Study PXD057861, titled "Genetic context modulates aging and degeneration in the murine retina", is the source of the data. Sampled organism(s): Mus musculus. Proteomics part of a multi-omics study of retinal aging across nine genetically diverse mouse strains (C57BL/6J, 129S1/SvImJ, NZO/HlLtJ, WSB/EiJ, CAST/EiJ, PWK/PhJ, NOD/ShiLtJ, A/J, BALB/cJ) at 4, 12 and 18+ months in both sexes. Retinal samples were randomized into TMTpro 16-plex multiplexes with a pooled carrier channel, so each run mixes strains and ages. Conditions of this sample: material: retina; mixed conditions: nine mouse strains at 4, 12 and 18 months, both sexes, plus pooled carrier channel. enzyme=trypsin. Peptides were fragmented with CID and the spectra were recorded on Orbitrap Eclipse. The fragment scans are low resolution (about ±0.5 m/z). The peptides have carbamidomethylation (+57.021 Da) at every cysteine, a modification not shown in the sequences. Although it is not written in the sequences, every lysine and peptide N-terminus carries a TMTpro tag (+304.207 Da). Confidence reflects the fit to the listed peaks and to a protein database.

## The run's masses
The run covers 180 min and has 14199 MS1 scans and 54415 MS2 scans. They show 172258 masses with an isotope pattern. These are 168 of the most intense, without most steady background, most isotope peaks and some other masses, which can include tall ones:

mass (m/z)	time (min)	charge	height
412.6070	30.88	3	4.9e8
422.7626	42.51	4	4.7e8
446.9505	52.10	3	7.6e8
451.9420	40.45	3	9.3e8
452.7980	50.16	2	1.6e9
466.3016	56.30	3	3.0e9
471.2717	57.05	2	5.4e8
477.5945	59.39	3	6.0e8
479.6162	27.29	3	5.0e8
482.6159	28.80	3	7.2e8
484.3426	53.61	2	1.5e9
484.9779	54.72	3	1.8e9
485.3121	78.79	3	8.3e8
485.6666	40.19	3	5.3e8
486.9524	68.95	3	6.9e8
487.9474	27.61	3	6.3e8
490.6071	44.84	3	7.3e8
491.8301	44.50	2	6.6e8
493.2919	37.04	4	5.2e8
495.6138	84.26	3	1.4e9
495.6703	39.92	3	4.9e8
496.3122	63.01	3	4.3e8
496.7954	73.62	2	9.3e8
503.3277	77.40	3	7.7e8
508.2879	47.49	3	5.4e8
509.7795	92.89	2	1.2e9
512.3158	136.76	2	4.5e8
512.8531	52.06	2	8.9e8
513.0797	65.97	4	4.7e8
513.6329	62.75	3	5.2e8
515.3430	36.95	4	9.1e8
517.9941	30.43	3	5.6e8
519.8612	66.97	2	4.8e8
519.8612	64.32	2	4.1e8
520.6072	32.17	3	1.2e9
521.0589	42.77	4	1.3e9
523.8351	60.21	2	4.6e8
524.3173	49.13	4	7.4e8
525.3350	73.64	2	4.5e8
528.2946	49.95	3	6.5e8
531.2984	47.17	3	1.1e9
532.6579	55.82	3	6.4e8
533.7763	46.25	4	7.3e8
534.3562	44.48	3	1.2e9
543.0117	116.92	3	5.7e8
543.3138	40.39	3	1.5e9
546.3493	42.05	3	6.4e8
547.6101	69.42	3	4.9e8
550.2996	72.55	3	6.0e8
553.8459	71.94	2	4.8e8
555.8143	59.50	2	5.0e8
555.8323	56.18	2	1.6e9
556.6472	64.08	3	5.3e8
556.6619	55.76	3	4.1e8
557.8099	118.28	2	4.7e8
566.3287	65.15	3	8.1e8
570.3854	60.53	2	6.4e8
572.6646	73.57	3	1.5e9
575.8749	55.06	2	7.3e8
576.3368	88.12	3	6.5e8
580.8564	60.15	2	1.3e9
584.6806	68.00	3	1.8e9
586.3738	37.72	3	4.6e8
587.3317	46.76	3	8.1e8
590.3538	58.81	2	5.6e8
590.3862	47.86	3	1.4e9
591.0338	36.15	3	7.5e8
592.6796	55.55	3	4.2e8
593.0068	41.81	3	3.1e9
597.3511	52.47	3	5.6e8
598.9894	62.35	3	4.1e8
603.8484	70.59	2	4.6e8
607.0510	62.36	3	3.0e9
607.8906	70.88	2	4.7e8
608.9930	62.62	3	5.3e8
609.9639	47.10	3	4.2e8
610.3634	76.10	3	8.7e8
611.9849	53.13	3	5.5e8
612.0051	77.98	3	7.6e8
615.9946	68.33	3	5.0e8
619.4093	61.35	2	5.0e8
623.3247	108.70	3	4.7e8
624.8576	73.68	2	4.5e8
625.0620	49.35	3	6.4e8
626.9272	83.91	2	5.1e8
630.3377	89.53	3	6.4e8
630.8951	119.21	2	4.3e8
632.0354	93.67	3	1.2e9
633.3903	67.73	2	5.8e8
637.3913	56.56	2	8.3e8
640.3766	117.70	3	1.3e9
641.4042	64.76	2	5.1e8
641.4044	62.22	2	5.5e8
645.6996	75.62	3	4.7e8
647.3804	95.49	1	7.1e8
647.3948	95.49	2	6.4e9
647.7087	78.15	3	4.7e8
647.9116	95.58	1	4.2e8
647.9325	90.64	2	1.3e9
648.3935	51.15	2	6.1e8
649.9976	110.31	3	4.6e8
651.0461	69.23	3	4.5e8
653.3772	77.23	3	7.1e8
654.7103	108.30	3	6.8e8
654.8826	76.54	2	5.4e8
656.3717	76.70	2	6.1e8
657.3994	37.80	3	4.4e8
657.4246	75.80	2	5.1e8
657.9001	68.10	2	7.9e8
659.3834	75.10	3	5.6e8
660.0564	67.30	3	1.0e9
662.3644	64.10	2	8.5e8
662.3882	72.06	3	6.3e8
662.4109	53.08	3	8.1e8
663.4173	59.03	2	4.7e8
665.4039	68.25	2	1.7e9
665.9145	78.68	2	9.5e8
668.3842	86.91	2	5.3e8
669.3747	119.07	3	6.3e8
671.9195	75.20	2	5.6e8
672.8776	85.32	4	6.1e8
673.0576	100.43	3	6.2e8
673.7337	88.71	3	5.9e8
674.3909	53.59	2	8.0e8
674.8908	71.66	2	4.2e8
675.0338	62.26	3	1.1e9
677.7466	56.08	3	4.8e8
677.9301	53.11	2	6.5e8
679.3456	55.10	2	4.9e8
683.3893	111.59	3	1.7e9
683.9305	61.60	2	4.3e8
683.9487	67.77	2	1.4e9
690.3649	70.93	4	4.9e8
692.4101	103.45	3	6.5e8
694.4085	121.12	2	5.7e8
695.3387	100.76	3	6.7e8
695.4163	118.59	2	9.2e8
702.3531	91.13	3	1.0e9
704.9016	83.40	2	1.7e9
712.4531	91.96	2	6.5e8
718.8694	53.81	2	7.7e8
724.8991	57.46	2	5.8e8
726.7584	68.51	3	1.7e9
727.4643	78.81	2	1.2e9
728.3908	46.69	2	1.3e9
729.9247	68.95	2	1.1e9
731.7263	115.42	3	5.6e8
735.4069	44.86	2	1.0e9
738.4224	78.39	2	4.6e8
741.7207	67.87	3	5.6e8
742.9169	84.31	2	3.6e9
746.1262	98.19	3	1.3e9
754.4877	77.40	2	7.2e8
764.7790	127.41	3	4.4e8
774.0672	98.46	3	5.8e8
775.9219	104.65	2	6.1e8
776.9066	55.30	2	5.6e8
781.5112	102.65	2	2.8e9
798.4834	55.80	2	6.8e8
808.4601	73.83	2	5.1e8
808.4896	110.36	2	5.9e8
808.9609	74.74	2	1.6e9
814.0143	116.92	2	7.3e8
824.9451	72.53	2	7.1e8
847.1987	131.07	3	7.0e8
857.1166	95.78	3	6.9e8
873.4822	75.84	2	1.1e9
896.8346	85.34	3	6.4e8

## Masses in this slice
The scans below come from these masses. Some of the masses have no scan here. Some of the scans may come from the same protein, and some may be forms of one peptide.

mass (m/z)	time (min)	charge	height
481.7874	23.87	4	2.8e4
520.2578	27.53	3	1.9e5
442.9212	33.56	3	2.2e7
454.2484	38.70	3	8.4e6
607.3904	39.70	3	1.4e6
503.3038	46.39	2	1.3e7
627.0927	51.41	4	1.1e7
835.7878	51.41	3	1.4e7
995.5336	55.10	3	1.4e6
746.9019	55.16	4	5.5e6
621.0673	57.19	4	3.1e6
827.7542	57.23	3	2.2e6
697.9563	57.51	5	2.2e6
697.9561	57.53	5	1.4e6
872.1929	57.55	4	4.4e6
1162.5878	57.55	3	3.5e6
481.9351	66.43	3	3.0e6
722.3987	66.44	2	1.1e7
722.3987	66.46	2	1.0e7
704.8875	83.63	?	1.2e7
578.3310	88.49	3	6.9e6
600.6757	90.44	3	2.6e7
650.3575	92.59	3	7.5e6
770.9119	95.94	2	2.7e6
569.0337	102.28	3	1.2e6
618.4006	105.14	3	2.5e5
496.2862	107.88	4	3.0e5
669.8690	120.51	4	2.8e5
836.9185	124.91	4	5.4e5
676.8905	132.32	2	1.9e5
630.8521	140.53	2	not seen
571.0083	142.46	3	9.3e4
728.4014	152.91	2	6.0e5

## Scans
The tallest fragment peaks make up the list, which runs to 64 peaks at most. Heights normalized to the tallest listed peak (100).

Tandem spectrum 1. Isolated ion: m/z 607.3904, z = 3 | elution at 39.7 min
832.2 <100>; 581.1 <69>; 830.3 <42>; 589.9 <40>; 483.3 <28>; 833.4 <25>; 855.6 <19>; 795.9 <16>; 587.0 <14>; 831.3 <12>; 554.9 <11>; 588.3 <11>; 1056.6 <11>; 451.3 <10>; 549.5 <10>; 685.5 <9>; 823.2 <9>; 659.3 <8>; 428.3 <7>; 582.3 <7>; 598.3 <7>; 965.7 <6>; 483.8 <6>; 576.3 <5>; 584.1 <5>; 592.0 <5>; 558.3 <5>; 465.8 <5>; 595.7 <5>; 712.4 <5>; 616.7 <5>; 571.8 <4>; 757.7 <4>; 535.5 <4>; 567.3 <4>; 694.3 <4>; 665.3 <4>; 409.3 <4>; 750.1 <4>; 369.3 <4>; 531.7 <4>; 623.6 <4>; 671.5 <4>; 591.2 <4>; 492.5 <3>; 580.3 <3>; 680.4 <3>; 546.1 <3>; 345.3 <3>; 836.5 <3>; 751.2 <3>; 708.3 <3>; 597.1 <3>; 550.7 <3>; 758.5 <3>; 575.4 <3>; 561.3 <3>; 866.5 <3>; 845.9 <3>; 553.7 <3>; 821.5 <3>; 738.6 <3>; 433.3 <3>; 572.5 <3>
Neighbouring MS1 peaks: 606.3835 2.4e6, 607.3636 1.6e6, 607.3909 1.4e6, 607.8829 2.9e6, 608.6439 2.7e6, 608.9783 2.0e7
Top candidate: KVEPVAHK [very strong, 99%]
Fragment assignments: 428.3 -> y_5^2, 451.3 -> y_1, 483.3 -> b_3^2, 581.1 -> b_5^2, 588.3 -> y_2, 659.3 -> y_3, 685.5 -> b_7^2, 836.5 -> b_2, 855.6 -> y_5, 965.7 -> b_3

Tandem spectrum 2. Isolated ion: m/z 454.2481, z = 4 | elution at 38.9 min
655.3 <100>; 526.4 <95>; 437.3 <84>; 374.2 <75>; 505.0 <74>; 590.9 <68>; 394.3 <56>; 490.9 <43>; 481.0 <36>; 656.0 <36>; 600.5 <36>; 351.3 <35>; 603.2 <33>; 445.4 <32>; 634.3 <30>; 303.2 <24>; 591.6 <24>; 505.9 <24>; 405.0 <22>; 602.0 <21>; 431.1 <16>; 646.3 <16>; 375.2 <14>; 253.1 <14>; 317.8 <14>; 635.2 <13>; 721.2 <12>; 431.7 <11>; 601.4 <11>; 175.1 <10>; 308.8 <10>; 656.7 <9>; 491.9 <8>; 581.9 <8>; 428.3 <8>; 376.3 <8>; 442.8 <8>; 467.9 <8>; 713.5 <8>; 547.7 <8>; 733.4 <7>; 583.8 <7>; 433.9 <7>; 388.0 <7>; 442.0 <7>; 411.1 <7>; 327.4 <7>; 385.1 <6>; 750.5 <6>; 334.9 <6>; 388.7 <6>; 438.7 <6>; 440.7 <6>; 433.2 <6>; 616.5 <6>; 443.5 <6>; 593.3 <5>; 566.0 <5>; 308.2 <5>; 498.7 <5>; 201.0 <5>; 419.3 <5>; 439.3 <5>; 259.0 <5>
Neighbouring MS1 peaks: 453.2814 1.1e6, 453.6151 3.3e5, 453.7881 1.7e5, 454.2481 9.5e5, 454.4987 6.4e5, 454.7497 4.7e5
Top candidate: AKGDAEEMAQR [very strong, 99%]
Fragment assignments: 175.1 -> y_1, 253.1 -> y_4^2, 303.2 -> y_2, 308.8 -> y_5-18^2, 317.8 -> y_5^2, 374.2 -> y_3, 375.2 -> y_3 isotope, 405.0 -> b_2^2, 490.9 -> b_4^2, 526.4 -> b_5^2, 581.9 -> b_6-18^2, 590.9 -> b_6^2, 634.3 -> y_5, 635.2 -> y_5 isotope, 655.3 -> b_7^2, 721.2 -> b_8^2

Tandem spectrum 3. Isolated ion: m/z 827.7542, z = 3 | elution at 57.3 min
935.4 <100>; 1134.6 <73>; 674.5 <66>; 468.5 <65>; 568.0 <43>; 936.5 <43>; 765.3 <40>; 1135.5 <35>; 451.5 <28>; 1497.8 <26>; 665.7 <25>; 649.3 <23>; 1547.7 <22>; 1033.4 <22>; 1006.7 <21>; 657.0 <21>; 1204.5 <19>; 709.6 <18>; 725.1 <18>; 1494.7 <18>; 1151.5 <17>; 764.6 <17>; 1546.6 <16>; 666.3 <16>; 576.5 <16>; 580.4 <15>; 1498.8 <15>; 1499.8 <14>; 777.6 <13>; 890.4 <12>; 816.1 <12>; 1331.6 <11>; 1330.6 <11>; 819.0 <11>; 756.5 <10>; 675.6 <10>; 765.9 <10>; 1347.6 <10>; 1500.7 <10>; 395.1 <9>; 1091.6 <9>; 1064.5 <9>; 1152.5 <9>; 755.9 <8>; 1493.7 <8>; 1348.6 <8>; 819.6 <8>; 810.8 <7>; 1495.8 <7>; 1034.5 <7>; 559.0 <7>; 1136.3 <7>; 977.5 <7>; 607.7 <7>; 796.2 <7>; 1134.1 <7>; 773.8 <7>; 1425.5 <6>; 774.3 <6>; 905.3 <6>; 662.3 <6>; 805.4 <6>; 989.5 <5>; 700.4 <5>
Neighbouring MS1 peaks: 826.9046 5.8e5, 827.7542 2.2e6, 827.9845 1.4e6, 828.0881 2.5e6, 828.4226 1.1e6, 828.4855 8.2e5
Top candidate: EVENEQTPVSEPEEEK [very strong, 99%]
Fragment assignments: 468.5 -> y_5^2, 568.0 -> b_7^2, 576.5 -> y_7^2, 580.4 -> y_2, 657.0 -> b_9-18^2, 662.3 -> b_3, 674.5 -> y_9^2, 700.4 -> b_10-18^2, 709.6 -> b_10^2 or y_3, 725.1 -> y_10^2, 773.8 -> b_11^2, 905.3 -> b_5, 935.4 -> y_5, 936.5 -> y_5 isotope, 1033.4 -> b_6, 1034.5 -> b_6 isotope, 1064.5 -> y_6, 1134.6 -> b_7, 1135.5 -> b_7 isotope, 1151.5 -> y_7, 1152.5 -> y_7 isotope, 1330.6 -> b_9, 1331.6 -> b_9 isotope, 1347.6 -> y_9, 1348.6 -> y_9 isotope, 1546.6 -> b_11

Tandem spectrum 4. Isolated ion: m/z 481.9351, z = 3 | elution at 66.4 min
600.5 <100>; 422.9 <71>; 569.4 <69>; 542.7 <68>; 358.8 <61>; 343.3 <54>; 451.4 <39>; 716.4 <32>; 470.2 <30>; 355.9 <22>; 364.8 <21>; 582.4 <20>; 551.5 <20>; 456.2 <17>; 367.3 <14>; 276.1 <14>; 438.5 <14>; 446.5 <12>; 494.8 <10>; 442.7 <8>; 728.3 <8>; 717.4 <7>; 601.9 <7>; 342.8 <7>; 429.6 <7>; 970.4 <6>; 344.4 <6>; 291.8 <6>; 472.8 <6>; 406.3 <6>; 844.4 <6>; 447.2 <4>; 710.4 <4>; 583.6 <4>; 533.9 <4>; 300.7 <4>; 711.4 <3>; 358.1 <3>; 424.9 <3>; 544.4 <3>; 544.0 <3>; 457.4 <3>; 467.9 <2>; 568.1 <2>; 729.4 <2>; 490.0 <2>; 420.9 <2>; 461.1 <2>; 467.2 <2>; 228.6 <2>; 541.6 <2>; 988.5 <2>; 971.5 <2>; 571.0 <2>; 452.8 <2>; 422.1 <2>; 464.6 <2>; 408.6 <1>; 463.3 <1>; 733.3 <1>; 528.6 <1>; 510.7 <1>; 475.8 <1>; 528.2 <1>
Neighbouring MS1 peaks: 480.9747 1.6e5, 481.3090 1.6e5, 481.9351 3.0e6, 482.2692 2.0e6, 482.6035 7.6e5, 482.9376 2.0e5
Top candidate: TYFQGSLPAR [very strong, 99%]
Fragment assignments: 300.7 -> y_6^2, 343.3 -> y_3, 355.9 -> y_7-18^2, 358.8 -> b_3^2, 364.8 -> y_7^2, 406.3 -> b_1, 422.9 -> b_4^2, 438.5 -> y_8^2, 451.4 -> b_5^2, 456.2 -> y_4, 494.8 -> b_6^2, 551.5 -> b_7^2, 569.4 -> b_2, 582.4 -> y_6-18, 583.6 -> y_6-18 isotope, 710.4 -> y_7-18, 716.4 -> b_3, 717.4 -> b_3 isotope, 728.3 -> y_7, 729.4 -> y_7 isotope, 844.4 -> b_4

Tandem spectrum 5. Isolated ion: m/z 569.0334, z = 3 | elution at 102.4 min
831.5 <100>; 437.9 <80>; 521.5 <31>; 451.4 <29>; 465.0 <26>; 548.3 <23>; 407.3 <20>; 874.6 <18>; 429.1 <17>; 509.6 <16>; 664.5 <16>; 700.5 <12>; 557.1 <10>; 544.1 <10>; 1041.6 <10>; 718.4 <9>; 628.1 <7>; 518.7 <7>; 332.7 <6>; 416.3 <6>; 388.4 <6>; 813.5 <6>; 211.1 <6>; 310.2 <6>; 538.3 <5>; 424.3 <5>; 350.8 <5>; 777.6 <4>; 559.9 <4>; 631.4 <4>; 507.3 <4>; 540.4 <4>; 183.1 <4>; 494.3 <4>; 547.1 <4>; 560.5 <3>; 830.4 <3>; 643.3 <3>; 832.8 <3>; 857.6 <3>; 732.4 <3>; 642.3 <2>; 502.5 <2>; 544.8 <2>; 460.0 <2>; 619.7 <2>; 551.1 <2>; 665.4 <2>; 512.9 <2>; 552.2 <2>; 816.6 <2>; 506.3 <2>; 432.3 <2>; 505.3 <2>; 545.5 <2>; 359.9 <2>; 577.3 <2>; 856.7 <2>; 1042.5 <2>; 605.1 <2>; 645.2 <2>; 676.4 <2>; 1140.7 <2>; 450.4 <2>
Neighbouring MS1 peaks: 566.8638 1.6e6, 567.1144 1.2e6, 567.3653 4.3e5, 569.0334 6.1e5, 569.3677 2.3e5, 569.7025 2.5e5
Top candidate: NVLSLPIVNK [very strong, 99%]
Fragment assignments: 407.3 -> b_5-18^2, 416.3 -> b_5^2, 437.9 -> y_5^2, 451.4 -> y_1, 465.0 -> b_6^2, 494.3 -> y_6^2, 521.5 -> b_7^2, 548.3 -> y_2-17, 628.1 -> b_9^2, 631.4 -> b_3, 664.5 -> y_3, 665.4 -> y_3 isotope, 700.5 -> b_4-18, 718.4 -> b_4, 777.6 -> y_4, 831.5 -> b_5, 857.6 -> y_5-17, 874.6 -> y_5, 1041.6 -> b_7, 1042.5 -> b_7 isotope, 1140.7 -> b_8

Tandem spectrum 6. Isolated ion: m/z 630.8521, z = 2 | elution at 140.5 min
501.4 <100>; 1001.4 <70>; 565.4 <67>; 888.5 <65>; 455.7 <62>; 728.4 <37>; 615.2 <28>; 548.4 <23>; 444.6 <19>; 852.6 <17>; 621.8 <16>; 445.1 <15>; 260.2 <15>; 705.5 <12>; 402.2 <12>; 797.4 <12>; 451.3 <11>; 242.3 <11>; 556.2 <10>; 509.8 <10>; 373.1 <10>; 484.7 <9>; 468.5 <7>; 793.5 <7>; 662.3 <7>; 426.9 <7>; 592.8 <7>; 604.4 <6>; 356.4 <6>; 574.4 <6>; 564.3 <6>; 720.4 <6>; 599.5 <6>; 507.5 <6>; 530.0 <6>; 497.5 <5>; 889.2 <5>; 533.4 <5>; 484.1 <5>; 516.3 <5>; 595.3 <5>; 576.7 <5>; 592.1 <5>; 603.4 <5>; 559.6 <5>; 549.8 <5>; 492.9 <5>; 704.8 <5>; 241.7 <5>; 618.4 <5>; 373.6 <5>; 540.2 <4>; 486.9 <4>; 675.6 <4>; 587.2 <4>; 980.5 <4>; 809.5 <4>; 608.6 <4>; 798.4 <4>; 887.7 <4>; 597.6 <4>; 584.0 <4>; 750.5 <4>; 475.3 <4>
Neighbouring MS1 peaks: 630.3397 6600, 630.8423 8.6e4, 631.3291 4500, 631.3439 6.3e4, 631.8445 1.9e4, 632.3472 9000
Top candidate: YFLCLQL [very strong, 98%]
Fragment assignments: 242.3 -> y_2-18, 260.2 -> y_2, 373.1 -> y_3, 516.3 -> y_4-17, 533.4 -> y_4, 587.2 -> a_2, 615.2 -> b_2, 621.8 -> prec-18^2, 728.4 -> b_3, 793.5 -> y_6, 888.5 -> b_4, 1001.4 -> b_5

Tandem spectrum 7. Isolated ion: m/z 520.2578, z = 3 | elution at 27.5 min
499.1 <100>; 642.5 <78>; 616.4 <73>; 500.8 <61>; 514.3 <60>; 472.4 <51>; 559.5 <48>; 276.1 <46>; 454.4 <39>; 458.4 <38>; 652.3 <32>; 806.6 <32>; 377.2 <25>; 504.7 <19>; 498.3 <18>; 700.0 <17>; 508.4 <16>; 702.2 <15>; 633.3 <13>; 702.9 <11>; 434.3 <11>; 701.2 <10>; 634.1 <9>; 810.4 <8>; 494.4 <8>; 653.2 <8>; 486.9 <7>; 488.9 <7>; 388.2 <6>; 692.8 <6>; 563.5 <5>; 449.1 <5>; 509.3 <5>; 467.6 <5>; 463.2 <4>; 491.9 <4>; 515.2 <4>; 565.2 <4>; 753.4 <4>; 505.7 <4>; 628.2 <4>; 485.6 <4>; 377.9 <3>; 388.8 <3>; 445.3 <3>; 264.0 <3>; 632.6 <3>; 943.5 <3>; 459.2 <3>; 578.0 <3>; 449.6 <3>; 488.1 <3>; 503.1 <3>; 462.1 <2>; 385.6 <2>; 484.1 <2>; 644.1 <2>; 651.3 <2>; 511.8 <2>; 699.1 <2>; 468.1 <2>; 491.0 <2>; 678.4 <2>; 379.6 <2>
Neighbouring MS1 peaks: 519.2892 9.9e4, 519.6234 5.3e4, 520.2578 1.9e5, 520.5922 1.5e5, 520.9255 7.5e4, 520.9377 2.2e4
Top candidate: EMSPGHGPGETR [very strong, 99%]
Fragment assignments: 276.1 -> y_2, 377.2 -> y_7^2, 434.3 -> b_1, 454.4 -> y_9^2, 472.4 -> b_6^2, 500.8 -> b_7^2, 514.3 -> prec-18^3, 559.5 -> y_5, 563.5 -> y_11^2, 578.0 -> b_9^2, 616.4 -> y_6, 633.3 -> b_10-18^2, 642.5 -> b_10^2, 652.3 -> b_3, 653.2 -> b_3 isotope, 753.4 -> y_7, 806.6 -> b_5, 810.4 -> y_8, 943.5 -> b_6

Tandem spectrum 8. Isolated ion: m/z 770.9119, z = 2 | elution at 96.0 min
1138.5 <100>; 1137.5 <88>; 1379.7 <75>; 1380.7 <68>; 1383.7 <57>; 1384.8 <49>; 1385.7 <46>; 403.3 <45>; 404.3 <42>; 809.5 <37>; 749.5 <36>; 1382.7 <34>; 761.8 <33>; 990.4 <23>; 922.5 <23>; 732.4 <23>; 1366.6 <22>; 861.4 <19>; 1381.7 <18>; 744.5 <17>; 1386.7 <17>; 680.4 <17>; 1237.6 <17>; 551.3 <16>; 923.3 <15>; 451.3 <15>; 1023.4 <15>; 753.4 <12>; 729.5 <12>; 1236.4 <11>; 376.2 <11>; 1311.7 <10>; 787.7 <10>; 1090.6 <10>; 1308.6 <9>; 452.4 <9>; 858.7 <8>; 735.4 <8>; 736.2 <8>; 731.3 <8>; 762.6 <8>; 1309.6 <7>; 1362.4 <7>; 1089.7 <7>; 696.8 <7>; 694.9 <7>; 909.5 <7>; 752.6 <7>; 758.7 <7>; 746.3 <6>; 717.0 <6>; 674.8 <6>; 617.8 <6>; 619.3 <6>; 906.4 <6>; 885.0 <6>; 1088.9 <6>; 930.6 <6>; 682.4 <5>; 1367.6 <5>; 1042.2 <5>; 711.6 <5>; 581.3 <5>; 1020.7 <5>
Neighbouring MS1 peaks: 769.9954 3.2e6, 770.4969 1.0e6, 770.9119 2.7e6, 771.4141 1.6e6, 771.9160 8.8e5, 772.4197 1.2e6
Top candidate: VFEELTDVER [very strong, 99%]
Fragment assignments: 376.2 -> a_1, 403.3 -> y_3, 551.3 -> b_2, 619.3 -> y_5, 680.4 -> b_3, 732.4 -> y_6, 761.8 -> prec-18^2, 809.5 -> b_4, 861.4 -> y_7, 922.5 -> b_5, 923.3 -> b_5 isotope, 990.4 -> y_8, 1023.4 -> b_6, 1137.5 -> y_9, 1138.5 -> b_7, 1237.6 -> b_8, 1366.6 -> b_9, 1367.6 -> b_9 isotope

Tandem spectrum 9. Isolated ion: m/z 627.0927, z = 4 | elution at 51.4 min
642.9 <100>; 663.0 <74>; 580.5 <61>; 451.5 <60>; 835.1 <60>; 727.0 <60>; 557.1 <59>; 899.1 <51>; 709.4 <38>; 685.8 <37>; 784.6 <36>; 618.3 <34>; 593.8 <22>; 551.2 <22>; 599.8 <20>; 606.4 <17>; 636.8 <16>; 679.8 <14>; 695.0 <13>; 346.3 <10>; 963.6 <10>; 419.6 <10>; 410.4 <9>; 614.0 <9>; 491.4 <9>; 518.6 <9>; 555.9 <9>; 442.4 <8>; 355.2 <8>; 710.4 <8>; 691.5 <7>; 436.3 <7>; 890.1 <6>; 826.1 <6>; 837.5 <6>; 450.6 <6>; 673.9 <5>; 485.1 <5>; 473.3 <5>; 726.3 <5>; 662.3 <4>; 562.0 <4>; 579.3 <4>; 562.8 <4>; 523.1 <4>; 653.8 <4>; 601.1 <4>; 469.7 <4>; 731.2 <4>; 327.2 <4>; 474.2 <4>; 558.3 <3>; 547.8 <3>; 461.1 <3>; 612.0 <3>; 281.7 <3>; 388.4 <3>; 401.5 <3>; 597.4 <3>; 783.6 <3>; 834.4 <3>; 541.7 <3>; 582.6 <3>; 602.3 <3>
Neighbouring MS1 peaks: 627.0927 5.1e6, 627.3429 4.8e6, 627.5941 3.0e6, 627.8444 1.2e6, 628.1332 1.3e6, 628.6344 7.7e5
Top candidate: DKEETIQDTQEEK [very strong, 99%]
Fragment assignments: 419.6 -> y_4^2, 451.5 -> y_1, 491.4 -> b_3^2, 518.6 -> y_6-18^2, 555.9 -> b_4^2, 580.5 -> y_2, 606.4 -> b_5^2, 663.0 -> b_6^2, 691.5 -> y_3-18, 709.4 -> y_3, 710.4 -> y_3 isotope, 727.0 -> b_7^2, 784.6 -> b_8^2, 835.1 -> b_9^2, 837.5 -> y_4, 899.1 -> b_10^2, 963.6 -> b_11^2 or b_3-18

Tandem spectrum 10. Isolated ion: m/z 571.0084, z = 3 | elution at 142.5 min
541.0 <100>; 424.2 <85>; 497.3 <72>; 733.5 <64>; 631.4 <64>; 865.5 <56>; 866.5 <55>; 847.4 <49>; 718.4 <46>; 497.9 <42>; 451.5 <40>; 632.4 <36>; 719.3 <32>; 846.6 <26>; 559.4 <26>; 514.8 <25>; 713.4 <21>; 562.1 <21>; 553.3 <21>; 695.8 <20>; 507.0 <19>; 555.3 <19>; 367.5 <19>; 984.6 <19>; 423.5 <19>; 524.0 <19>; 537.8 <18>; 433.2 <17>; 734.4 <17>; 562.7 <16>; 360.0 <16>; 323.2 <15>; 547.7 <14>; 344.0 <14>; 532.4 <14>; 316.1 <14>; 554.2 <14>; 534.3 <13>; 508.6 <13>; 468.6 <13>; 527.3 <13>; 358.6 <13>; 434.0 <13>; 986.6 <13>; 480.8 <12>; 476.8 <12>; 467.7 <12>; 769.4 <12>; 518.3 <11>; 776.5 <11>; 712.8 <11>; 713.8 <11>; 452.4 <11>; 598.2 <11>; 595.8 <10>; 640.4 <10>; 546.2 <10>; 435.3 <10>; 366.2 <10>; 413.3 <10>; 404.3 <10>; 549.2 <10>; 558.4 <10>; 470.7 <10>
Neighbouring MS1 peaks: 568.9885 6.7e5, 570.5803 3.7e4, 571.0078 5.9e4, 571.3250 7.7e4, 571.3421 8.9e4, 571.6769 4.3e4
Top candidate: VLSEIFSPVLFR [very strong, 99%]
Fragment assignments: 404.3 -> b_1, 433.2 -> y_7^2, 435.3 -> y_3, 497.3 -> b_6^2, 534.3 -> y_4, 541.0 -> b_7^2, 631.4 -> y_5, 718.4 -> y_6, 733.5 -> b_4, 734.4 -> b_4 isotope, 846.6 -> b_5, 865.5 -> y_7

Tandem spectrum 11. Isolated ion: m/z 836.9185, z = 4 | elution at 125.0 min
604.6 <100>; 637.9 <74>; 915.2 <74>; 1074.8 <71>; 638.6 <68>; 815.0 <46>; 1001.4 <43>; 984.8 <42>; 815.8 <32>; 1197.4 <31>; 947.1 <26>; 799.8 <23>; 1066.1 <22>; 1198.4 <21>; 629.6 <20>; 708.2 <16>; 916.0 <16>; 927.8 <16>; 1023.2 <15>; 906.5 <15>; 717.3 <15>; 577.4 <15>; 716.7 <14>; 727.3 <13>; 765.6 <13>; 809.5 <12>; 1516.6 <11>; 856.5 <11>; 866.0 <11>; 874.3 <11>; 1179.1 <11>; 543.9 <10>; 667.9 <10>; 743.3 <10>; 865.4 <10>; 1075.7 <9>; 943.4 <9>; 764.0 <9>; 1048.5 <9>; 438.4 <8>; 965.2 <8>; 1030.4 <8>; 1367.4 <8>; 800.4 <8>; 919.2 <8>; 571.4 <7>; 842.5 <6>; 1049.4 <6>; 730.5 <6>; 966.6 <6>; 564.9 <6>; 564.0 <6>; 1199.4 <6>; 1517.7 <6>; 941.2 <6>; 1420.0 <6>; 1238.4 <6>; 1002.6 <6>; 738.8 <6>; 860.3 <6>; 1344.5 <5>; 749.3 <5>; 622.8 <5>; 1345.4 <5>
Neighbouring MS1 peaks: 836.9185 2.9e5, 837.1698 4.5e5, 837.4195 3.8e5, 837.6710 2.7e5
Top candidate: YGAFVKPSAVTVGDFPEEDYGLDEM [very strong, 99%]
Fragment assignments: 564.0 -> y_5, 637.9 -> b_6^2, 727.3 -> y_6, 743.3 -> b_4, 765.6 -> b_9^2, 815.0 -> b_10^2, 866.0 -> b_11^2, 915.2 -> b_12^2, 943.4 -> b_13^2, 1001.4 -> b_14^2, 1074.8 -> b_15^2, 1197.4 -> y_10, 1198.4 -> y_10 isotope, 1344.5 -> y_11, 1345.4 -> y_11 isotope, 1420.0 -> b_21^2, 1516.6 -> y_13, 1517.7 -> y_13 isotope

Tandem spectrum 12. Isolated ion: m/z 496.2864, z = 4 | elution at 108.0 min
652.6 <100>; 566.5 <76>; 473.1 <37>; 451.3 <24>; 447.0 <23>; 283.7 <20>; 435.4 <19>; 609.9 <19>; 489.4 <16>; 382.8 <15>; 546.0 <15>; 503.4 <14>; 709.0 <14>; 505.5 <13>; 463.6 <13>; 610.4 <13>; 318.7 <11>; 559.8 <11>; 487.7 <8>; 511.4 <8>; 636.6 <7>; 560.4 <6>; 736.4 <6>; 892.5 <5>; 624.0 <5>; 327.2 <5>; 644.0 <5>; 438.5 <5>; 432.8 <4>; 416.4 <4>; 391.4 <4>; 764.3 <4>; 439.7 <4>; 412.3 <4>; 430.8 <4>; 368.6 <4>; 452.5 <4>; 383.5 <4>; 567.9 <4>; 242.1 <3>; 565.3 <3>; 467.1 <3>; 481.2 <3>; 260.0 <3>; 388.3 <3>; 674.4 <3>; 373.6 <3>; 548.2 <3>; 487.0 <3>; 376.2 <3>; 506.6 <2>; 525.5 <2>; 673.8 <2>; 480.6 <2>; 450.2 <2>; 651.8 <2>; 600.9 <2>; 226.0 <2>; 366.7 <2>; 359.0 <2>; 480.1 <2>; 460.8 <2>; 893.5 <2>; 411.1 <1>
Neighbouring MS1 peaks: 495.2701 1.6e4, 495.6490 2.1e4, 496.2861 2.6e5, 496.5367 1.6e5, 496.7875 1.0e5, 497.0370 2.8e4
Top candidate: AEMQQILQGLDK [very strong, 99%]
Fragment assignments: 283.7 -> y_2^2, 318.7 -> b_3^2, 376.2 -> b_1, 382.8 -> b_4^2, 447.0 -> b_5^2, 451.3 -> y_1, 452.5 -> y_1 isotope, 489.4 -> y_6^2, 503.4 -> b_6^2, 505.5 -> b_2, 506.6 -> b_2 isotope, 546.0 -> y_7^2, 559.8 -> b_7^2, 566.5 -> y_2, 609.9 -> y_8^2, 624.0 -> b_8^2, 636.6 -> b_3, 652.6 -> b_9^2, 709.0 -> b_10^2, 892.5 -> b_5, 893.5 -> b_5 isotope

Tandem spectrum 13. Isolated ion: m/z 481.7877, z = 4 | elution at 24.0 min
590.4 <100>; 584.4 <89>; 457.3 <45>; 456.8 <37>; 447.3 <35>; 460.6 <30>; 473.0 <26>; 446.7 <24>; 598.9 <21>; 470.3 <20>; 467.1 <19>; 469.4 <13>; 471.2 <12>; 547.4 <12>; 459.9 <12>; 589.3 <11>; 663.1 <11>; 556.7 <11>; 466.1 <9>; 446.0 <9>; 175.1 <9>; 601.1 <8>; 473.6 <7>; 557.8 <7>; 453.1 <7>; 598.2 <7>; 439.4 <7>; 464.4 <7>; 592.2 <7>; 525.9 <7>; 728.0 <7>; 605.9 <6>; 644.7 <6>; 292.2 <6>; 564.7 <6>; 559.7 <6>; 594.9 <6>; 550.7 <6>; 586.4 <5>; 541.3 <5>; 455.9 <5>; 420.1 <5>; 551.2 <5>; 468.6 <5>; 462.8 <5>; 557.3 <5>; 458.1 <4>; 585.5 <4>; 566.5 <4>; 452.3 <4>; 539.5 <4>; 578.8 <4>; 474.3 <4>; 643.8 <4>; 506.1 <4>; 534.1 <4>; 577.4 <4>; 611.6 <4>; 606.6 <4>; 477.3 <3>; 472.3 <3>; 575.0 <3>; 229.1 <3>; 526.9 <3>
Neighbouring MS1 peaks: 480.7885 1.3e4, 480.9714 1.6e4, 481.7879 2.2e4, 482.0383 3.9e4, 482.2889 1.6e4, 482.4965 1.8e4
Top candidate: YSRSLTIAEFK isolated at M+1 [weak, 40%]
Fragment assignments: 447.3 -> b_5-18^2 or y_5-18^2, 456.8 -> y_5^2 or b_5^2, 457.3 -> y_9^3, 598.9 -> b_8^2

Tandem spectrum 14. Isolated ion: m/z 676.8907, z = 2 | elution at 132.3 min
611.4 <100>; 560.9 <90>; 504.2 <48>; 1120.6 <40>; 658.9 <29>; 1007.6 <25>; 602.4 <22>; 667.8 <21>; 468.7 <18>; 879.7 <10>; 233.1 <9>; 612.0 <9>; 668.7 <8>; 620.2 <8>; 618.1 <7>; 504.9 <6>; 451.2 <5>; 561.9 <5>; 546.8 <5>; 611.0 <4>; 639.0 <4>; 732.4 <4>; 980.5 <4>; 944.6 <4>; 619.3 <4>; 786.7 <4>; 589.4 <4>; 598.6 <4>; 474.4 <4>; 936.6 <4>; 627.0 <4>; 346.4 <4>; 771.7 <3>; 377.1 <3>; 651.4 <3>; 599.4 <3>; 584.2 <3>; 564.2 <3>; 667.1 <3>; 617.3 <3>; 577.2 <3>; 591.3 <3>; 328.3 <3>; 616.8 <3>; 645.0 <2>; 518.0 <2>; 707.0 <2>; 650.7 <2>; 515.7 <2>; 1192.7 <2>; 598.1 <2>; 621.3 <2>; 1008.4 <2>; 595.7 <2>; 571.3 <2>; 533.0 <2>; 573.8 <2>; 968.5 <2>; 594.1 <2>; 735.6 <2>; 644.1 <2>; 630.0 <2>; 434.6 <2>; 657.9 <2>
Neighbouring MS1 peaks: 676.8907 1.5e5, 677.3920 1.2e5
Top candidate: AELNFGAITL [very strong, 99%]
Fragment assignments: 233.1 -> y_2, 328.3 -> y_3-18, 474.4 -> y_5, 667.8 -> prec-18^2, 732.4 -> b_4, 936.6 -> b_6, 1007.6 -> b_7, 1008.4 -> b_7 isotope, 1120.6 -> b_8

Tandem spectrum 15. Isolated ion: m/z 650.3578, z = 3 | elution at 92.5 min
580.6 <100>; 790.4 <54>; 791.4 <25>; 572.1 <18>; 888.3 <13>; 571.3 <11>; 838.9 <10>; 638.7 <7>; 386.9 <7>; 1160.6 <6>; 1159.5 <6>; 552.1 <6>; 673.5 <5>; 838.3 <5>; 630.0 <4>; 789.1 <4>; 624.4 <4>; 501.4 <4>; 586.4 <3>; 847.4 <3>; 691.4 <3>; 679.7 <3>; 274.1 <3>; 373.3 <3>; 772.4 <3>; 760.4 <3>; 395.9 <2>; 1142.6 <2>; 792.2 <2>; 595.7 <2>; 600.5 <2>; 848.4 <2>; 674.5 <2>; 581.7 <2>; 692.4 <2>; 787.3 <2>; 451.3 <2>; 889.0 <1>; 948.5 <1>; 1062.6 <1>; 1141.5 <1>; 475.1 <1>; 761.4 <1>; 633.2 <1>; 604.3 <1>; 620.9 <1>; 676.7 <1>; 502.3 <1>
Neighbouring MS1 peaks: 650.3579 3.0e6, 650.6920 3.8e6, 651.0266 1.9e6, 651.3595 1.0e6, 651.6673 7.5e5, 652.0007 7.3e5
Top candidate: IWSVPNTSCVQVVR [very strong, 99%]
Fragment assignments: 274.1 -> y_2, 373.3 -> y_3, 571.3 -> y_10-18^2, 572.1 -> y_10-17^2, 580.6 -> y_10^2, 600.5 -> y_5, 630.0 -> y_11^2, 691.4 -> b_3, 692.4 -> b_3 isotope, 760.4 -> y_6, 761.4 -> y_6 isotope, 772.4 -> b_4-18, 789.1 -> b_11^2, 790.4 -> b_4, 791.4 -> b_4 isotope, 838.3 -> b_12^2, 847.4 -> y_7, 848.4 -> y_7 isotope, 888.3 -> b_13^2, 948.5 -> y_8, 1062.6 -> y_9, 1142.6 -> y_10-17, 1159.5 -> y_10

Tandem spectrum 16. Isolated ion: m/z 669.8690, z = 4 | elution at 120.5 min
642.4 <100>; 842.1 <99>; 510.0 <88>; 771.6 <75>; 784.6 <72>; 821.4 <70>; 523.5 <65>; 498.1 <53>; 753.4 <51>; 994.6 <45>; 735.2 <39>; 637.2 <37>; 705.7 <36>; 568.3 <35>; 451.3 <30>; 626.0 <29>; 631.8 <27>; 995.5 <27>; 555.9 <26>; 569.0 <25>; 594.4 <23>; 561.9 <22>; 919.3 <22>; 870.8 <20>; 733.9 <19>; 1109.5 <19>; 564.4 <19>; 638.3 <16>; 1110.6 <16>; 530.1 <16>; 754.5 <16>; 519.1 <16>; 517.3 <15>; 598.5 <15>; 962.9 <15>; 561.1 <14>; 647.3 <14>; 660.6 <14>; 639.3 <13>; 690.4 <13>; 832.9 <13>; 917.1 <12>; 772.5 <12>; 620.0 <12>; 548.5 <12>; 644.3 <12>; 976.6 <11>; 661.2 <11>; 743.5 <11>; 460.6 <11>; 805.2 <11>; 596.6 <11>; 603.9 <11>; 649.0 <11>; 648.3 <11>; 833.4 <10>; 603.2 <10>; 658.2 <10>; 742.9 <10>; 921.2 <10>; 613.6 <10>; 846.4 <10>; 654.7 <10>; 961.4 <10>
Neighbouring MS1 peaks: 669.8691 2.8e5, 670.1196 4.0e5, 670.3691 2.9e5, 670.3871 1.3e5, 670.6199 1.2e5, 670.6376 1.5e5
Top candidate: EGFDPSVVKDPLFYLDAR [very strong, 99%]
Fragment assignments: 637.2 -> y_5, 642.4 -> y_14^3, 753.4 -> b_4, 754.5 -> b_4 isotope, 771.6 -> y_10^2, 784.6 -> b_9^2 or y_6, 821.4 -> y_11^2, 842.1 -> b_10^2, 870.8 -> y_12^2, 962.9 -> y_14^2, 994.6 -> y_8, 995.5 -> y_8 isotope, 1109.5 -> y_9, 1110.6 -> y_9 isotope

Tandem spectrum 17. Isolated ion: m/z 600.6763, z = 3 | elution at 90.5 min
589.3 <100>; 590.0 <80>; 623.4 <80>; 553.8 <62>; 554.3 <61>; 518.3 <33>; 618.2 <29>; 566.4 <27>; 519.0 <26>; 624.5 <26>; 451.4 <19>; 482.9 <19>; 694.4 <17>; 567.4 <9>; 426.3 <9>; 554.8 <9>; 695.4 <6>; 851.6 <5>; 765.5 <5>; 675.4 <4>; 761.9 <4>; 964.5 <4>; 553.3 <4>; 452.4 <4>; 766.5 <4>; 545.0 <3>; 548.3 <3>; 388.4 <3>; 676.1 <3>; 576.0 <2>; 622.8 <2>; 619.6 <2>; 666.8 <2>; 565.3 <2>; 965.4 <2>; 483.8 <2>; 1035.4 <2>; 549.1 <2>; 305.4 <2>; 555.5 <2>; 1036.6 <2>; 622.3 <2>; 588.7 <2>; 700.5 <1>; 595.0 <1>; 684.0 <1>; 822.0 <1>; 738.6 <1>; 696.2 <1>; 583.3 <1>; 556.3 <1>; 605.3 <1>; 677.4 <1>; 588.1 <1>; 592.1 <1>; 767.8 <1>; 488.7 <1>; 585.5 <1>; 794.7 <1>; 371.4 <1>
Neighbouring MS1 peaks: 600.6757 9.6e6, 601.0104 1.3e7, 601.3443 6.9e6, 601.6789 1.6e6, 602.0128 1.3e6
Top candidate: AFQEALAAAGDK [very strong, 99%]
Fragment assignments: 426.3 -> b_5^2, 451.4 -> y_1, 452.4 -> y_1 isotope, 482.9 -> b_6^2, 518.3 -> b_7^2, 545.0 -> b_8-18^2, 548.3 -> y_2-18, 553.8 -> b_8^2, 566.4 -> y_2, 567.4 -> y_2 isotope, 589.3 -> b_9^2, 618.2 -> b_10^2, 623.4 -> y_3, 624.5 -> y_3 isotope, 675.4 -> b_11^2, 694.4 -> y_4, 695.4 -> y_4 isotope, 765.5 -> y_5, 851.6 -> b_5, 964.5 -> b_6, 965.4 -> b_6 isotope

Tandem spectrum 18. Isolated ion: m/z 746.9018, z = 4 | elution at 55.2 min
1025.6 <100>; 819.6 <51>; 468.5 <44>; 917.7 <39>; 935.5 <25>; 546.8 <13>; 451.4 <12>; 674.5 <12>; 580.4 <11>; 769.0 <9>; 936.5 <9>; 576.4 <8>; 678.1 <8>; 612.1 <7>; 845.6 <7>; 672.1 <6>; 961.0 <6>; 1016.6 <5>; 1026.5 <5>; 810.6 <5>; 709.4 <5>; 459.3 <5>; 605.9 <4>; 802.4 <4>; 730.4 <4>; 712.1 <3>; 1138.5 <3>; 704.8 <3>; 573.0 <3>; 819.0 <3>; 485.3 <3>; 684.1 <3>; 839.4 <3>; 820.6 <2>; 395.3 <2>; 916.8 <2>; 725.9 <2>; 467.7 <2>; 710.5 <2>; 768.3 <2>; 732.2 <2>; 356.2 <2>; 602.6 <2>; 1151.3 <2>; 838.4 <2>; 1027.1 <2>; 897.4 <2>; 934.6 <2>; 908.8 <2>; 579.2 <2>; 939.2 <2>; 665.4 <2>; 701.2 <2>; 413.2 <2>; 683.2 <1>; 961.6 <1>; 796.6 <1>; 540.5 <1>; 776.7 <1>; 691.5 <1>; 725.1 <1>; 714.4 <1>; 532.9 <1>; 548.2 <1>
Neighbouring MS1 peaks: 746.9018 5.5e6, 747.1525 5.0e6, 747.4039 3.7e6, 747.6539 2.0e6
Against scan 3, the neutral mass is about 503.34 Da heavier. The peaks in common include that scan's y_2, y_5, y_5^2, y_7^2 and y_9^2. Moved by the same mass, divided by the ion's charge: scan 3's b_7^2 to 819.6 (b_9^2 here), b_11^2 to 1025.6 (b_13^2 here).
Top candidate: AKEVENEQTPVSEPEEEK [very strong, 99%]
Fragment assignments: 451.4 -> y_1, 468.5 -> y_5^2, 576.4 -> y_7^2, 580.4 -> y_2, 674.5 -> y_9^2, 709.4 -> y_3, 710.5 -> y_3 isotope, 769.0 -> b_8^2, 819.6 -> b_9^2, 917.7 -> b_11^2, 935.5 -> y_5, 936.5 -> y_5 isotope, 961.0 -> b_12^2, 1025.6 -> b_13^2, 1138.5 -> b_15^2

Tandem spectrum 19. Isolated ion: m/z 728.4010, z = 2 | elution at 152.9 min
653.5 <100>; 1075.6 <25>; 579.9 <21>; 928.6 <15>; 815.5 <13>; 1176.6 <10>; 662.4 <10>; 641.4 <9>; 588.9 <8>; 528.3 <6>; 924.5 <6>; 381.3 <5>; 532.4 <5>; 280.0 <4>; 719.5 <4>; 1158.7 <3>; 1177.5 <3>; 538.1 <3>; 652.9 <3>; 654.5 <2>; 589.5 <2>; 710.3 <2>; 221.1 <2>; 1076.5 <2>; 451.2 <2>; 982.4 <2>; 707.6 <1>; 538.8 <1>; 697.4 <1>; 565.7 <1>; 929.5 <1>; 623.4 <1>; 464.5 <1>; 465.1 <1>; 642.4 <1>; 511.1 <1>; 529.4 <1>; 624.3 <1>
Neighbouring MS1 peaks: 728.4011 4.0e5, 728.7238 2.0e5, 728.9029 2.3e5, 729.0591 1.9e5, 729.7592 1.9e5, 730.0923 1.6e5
Top candidate: NLPWLFTFN [very strong, 99%]
Fragment assignments: 280.0 -> y_2, 381.3 -> y_3, 528.3 -> y_4, 529.4 -> y_4 isotope, 532.4 -> b_2, 641.4 -> y_5, 642.4 -> y_5 isotope, 719.5 -> prec-18^2, 815.5 -> b_4, 924.5 -> y_7, 928.6 -> b_5, 929.5 -> b_5 isotope, 1075.6 -> b_6, 1076.5 -> b_6 isotope, 1158.7 -> b_7-18, 1176.6 -> b_7, 1177.5 -> b_7 isotope

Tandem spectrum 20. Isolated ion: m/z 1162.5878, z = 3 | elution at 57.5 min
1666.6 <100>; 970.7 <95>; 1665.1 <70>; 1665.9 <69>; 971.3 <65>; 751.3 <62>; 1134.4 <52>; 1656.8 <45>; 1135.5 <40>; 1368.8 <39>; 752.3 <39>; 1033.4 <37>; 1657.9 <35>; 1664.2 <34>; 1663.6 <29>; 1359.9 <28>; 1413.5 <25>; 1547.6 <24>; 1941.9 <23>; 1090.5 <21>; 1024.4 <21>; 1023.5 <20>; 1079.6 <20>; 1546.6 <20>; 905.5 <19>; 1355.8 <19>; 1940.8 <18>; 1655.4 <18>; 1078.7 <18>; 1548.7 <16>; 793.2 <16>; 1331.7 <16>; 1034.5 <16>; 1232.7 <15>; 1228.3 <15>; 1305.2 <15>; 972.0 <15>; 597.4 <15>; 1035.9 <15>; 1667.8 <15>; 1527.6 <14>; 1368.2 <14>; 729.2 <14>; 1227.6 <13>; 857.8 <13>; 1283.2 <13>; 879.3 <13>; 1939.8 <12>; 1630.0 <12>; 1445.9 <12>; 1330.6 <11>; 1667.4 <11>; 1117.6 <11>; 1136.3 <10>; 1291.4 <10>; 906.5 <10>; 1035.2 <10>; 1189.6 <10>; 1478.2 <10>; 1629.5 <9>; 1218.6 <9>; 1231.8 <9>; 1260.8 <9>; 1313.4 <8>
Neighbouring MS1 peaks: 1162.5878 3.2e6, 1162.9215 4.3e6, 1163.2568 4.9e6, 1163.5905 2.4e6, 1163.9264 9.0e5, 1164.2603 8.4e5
Against scan 3, the neutral mass is about 1004.50 Da heavier. Shared peaks include scan 3's b_5, b_6, b_7, b_9 and b_11. Moved by the same mass, divided by the ion's charge: scan 3's y_5 to 1939.8 (y_15 here), y_5^2 to 970.7 (y_15^2 here), y_7^2 to 1078.7 (y_17^2 here), y_10^2 to 1227.6 (y_20^2 here).
Top candidate: EVENEQTPVSEPEEEKGSQPGPPVER [very strong, 99%]
Fragment assignments: 751.3 -> y_7, 752.3 -> y_7 isotope, 857.8 -> y_13^2, 879.3 -> y_8, 905.5 -> b_5, 906.5 -> b_5 isotope, 970.7 -> y_15^2, 1023.5 -> y_10, 1033.4 -> b_6, 1034.5 -> b_6 isotope, 1035.2 -> y_16^2, 1078.7 -> y_17^2, 1134.4 -> b_7, 1135.5 -> b_7 isotope, 1227.6 -> y_20^2, 1260.8 -> b_17^2, 1291.4 -> y_21^2, 1330.6 -> b_9, 1355.8 -> y_22^2, 1368.2 -> b_19^2, 1546.6 -> b_11, 1939.8 -> y_15, 1940.8 -> y_15 isotope

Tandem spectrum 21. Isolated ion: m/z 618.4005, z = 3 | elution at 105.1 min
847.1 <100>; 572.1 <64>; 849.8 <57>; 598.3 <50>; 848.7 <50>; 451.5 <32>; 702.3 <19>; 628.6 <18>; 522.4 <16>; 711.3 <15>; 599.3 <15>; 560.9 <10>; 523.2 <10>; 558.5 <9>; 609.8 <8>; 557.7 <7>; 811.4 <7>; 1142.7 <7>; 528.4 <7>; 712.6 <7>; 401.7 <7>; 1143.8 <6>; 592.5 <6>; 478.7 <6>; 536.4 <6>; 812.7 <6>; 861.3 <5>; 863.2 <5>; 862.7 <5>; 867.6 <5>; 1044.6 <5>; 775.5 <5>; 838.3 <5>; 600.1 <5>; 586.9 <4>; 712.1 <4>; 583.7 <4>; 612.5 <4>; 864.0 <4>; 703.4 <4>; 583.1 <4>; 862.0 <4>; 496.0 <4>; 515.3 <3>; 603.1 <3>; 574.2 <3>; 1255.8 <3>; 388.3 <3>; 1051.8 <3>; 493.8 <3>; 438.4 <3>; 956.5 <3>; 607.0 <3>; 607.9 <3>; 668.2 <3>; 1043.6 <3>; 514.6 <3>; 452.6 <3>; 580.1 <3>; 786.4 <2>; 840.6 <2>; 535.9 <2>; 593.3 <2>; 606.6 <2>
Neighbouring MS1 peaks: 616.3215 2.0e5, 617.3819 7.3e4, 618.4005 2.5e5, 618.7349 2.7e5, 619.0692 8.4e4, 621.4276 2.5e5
Top candidate: LRVEALGVIFK [very strong, 99%]
Fragment assignments: 451.5 -> y_1, 452.6 -> y_1 isotope, 493.8 -> b_6^2, 522.4 -> b_7^2, 572.1 -> b_8^2, 598.3 -> y_2, 599.3 -> y_2 isotope, 628.6 -> b_9^2, 702.3 -> b_10^2, 711.3 -> y_3, 867.6 -> y_5, 1043.6 -> b_7, 1051.8 -> y_7, 1142.7 -> b_8, 1143.8 -> b_8 isotope, 1255.8 -> b_9

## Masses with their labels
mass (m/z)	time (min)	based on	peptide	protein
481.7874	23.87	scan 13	YSRSLTIAEFK isolated at M+1 (only a guess)	Tbcb, if the peptide is right
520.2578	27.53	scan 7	EMSPGHGPGETR	Epb41l2
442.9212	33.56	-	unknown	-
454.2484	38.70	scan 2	AKGDAEEMAQR	Epb41l2
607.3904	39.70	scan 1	KVEPVAHK	Epb41l2
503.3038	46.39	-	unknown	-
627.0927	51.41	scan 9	DKEETIQDTQEEK	Epb41l2
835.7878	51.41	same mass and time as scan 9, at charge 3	DKEETIQDTQEEK	Epb41l2
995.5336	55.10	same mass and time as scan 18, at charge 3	AKEVENEQTPVSEPEEEK	Epb41l2
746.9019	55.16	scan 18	AKEVENEQTPVSEPEEEK	Epb41l2
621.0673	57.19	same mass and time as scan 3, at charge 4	EVENEQTPVSEPEEEK	Epb41l2
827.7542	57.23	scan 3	EVENEQTPVSEPEEEK	Epb41l2
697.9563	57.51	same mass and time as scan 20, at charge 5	EVENEQTPVSEPEEEKGSQPGPPVER	Epb41l2
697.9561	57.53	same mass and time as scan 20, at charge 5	EVENEQTPVSEPEEEKGSQPGPPVER	Epb41l2
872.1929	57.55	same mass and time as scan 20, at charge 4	EVENEQTPVSEPEEEKGSQPGPPVER	Epb41l2
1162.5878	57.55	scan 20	EVENEQTPVSEPEEEKGSQPGPPVER	Epb41l2
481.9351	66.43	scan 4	TYFQGSLPAR	Rida
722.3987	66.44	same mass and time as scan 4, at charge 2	TYFQGSLPAR	Rida
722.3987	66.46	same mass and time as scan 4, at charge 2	TYFQGSLPAR	Rida
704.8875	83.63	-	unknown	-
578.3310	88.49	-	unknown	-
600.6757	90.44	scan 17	AFQEALAAAGDK	Txn
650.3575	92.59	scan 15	IWSVPNTSCVQVVR	Prpf19
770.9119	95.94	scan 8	VFEELTDVER	Pde6c
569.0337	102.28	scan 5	NVLSLPIVNK	Pde6c
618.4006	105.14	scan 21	LRVEALGVIFK	Pde6c
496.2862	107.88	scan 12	AEMQQILQGLDK	Asl
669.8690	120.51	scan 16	EGFDPSVVKDPLFYLDAR	Slc27a4
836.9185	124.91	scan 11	YGAFVKPSAVTVGDFPEEDYGLDEM	Tbcb
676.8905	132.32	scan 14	AELNFGAITL	Asl
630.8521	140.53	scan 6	YFLCLQL	Epb41l2
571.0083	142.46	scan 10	VLSEIFSPVLFR	Pik3r1
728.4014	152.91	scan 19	NLPWLFTFN	Epb41l2

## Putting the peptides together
- Scans 1, 2, 3, 6, 7, 9, 18, 19 and 20: 9 peptides of Band 4.1-like protein 2 (Epb41l2, O70318). These scans cover residues 27-54, 124-134, 165-177, 278-286, 304-310 and 696-715 of its 988 residues.
- Scans 5, 8 and 21: 3 peptides of Cone cGMP-specific 3',5'-cyclic phosphodiesterase subunit alpha' (Pde6c, Q91ZQ1). These scans cover residues 28-38, 250-259 and 386-395 of its 861 residues.
- Scans 12 and 14: 2 peptides of Argininosuccinate lyase (Asl, Q91YI0). These scans cover residues 58-69 and 218-227 of its 464 residues.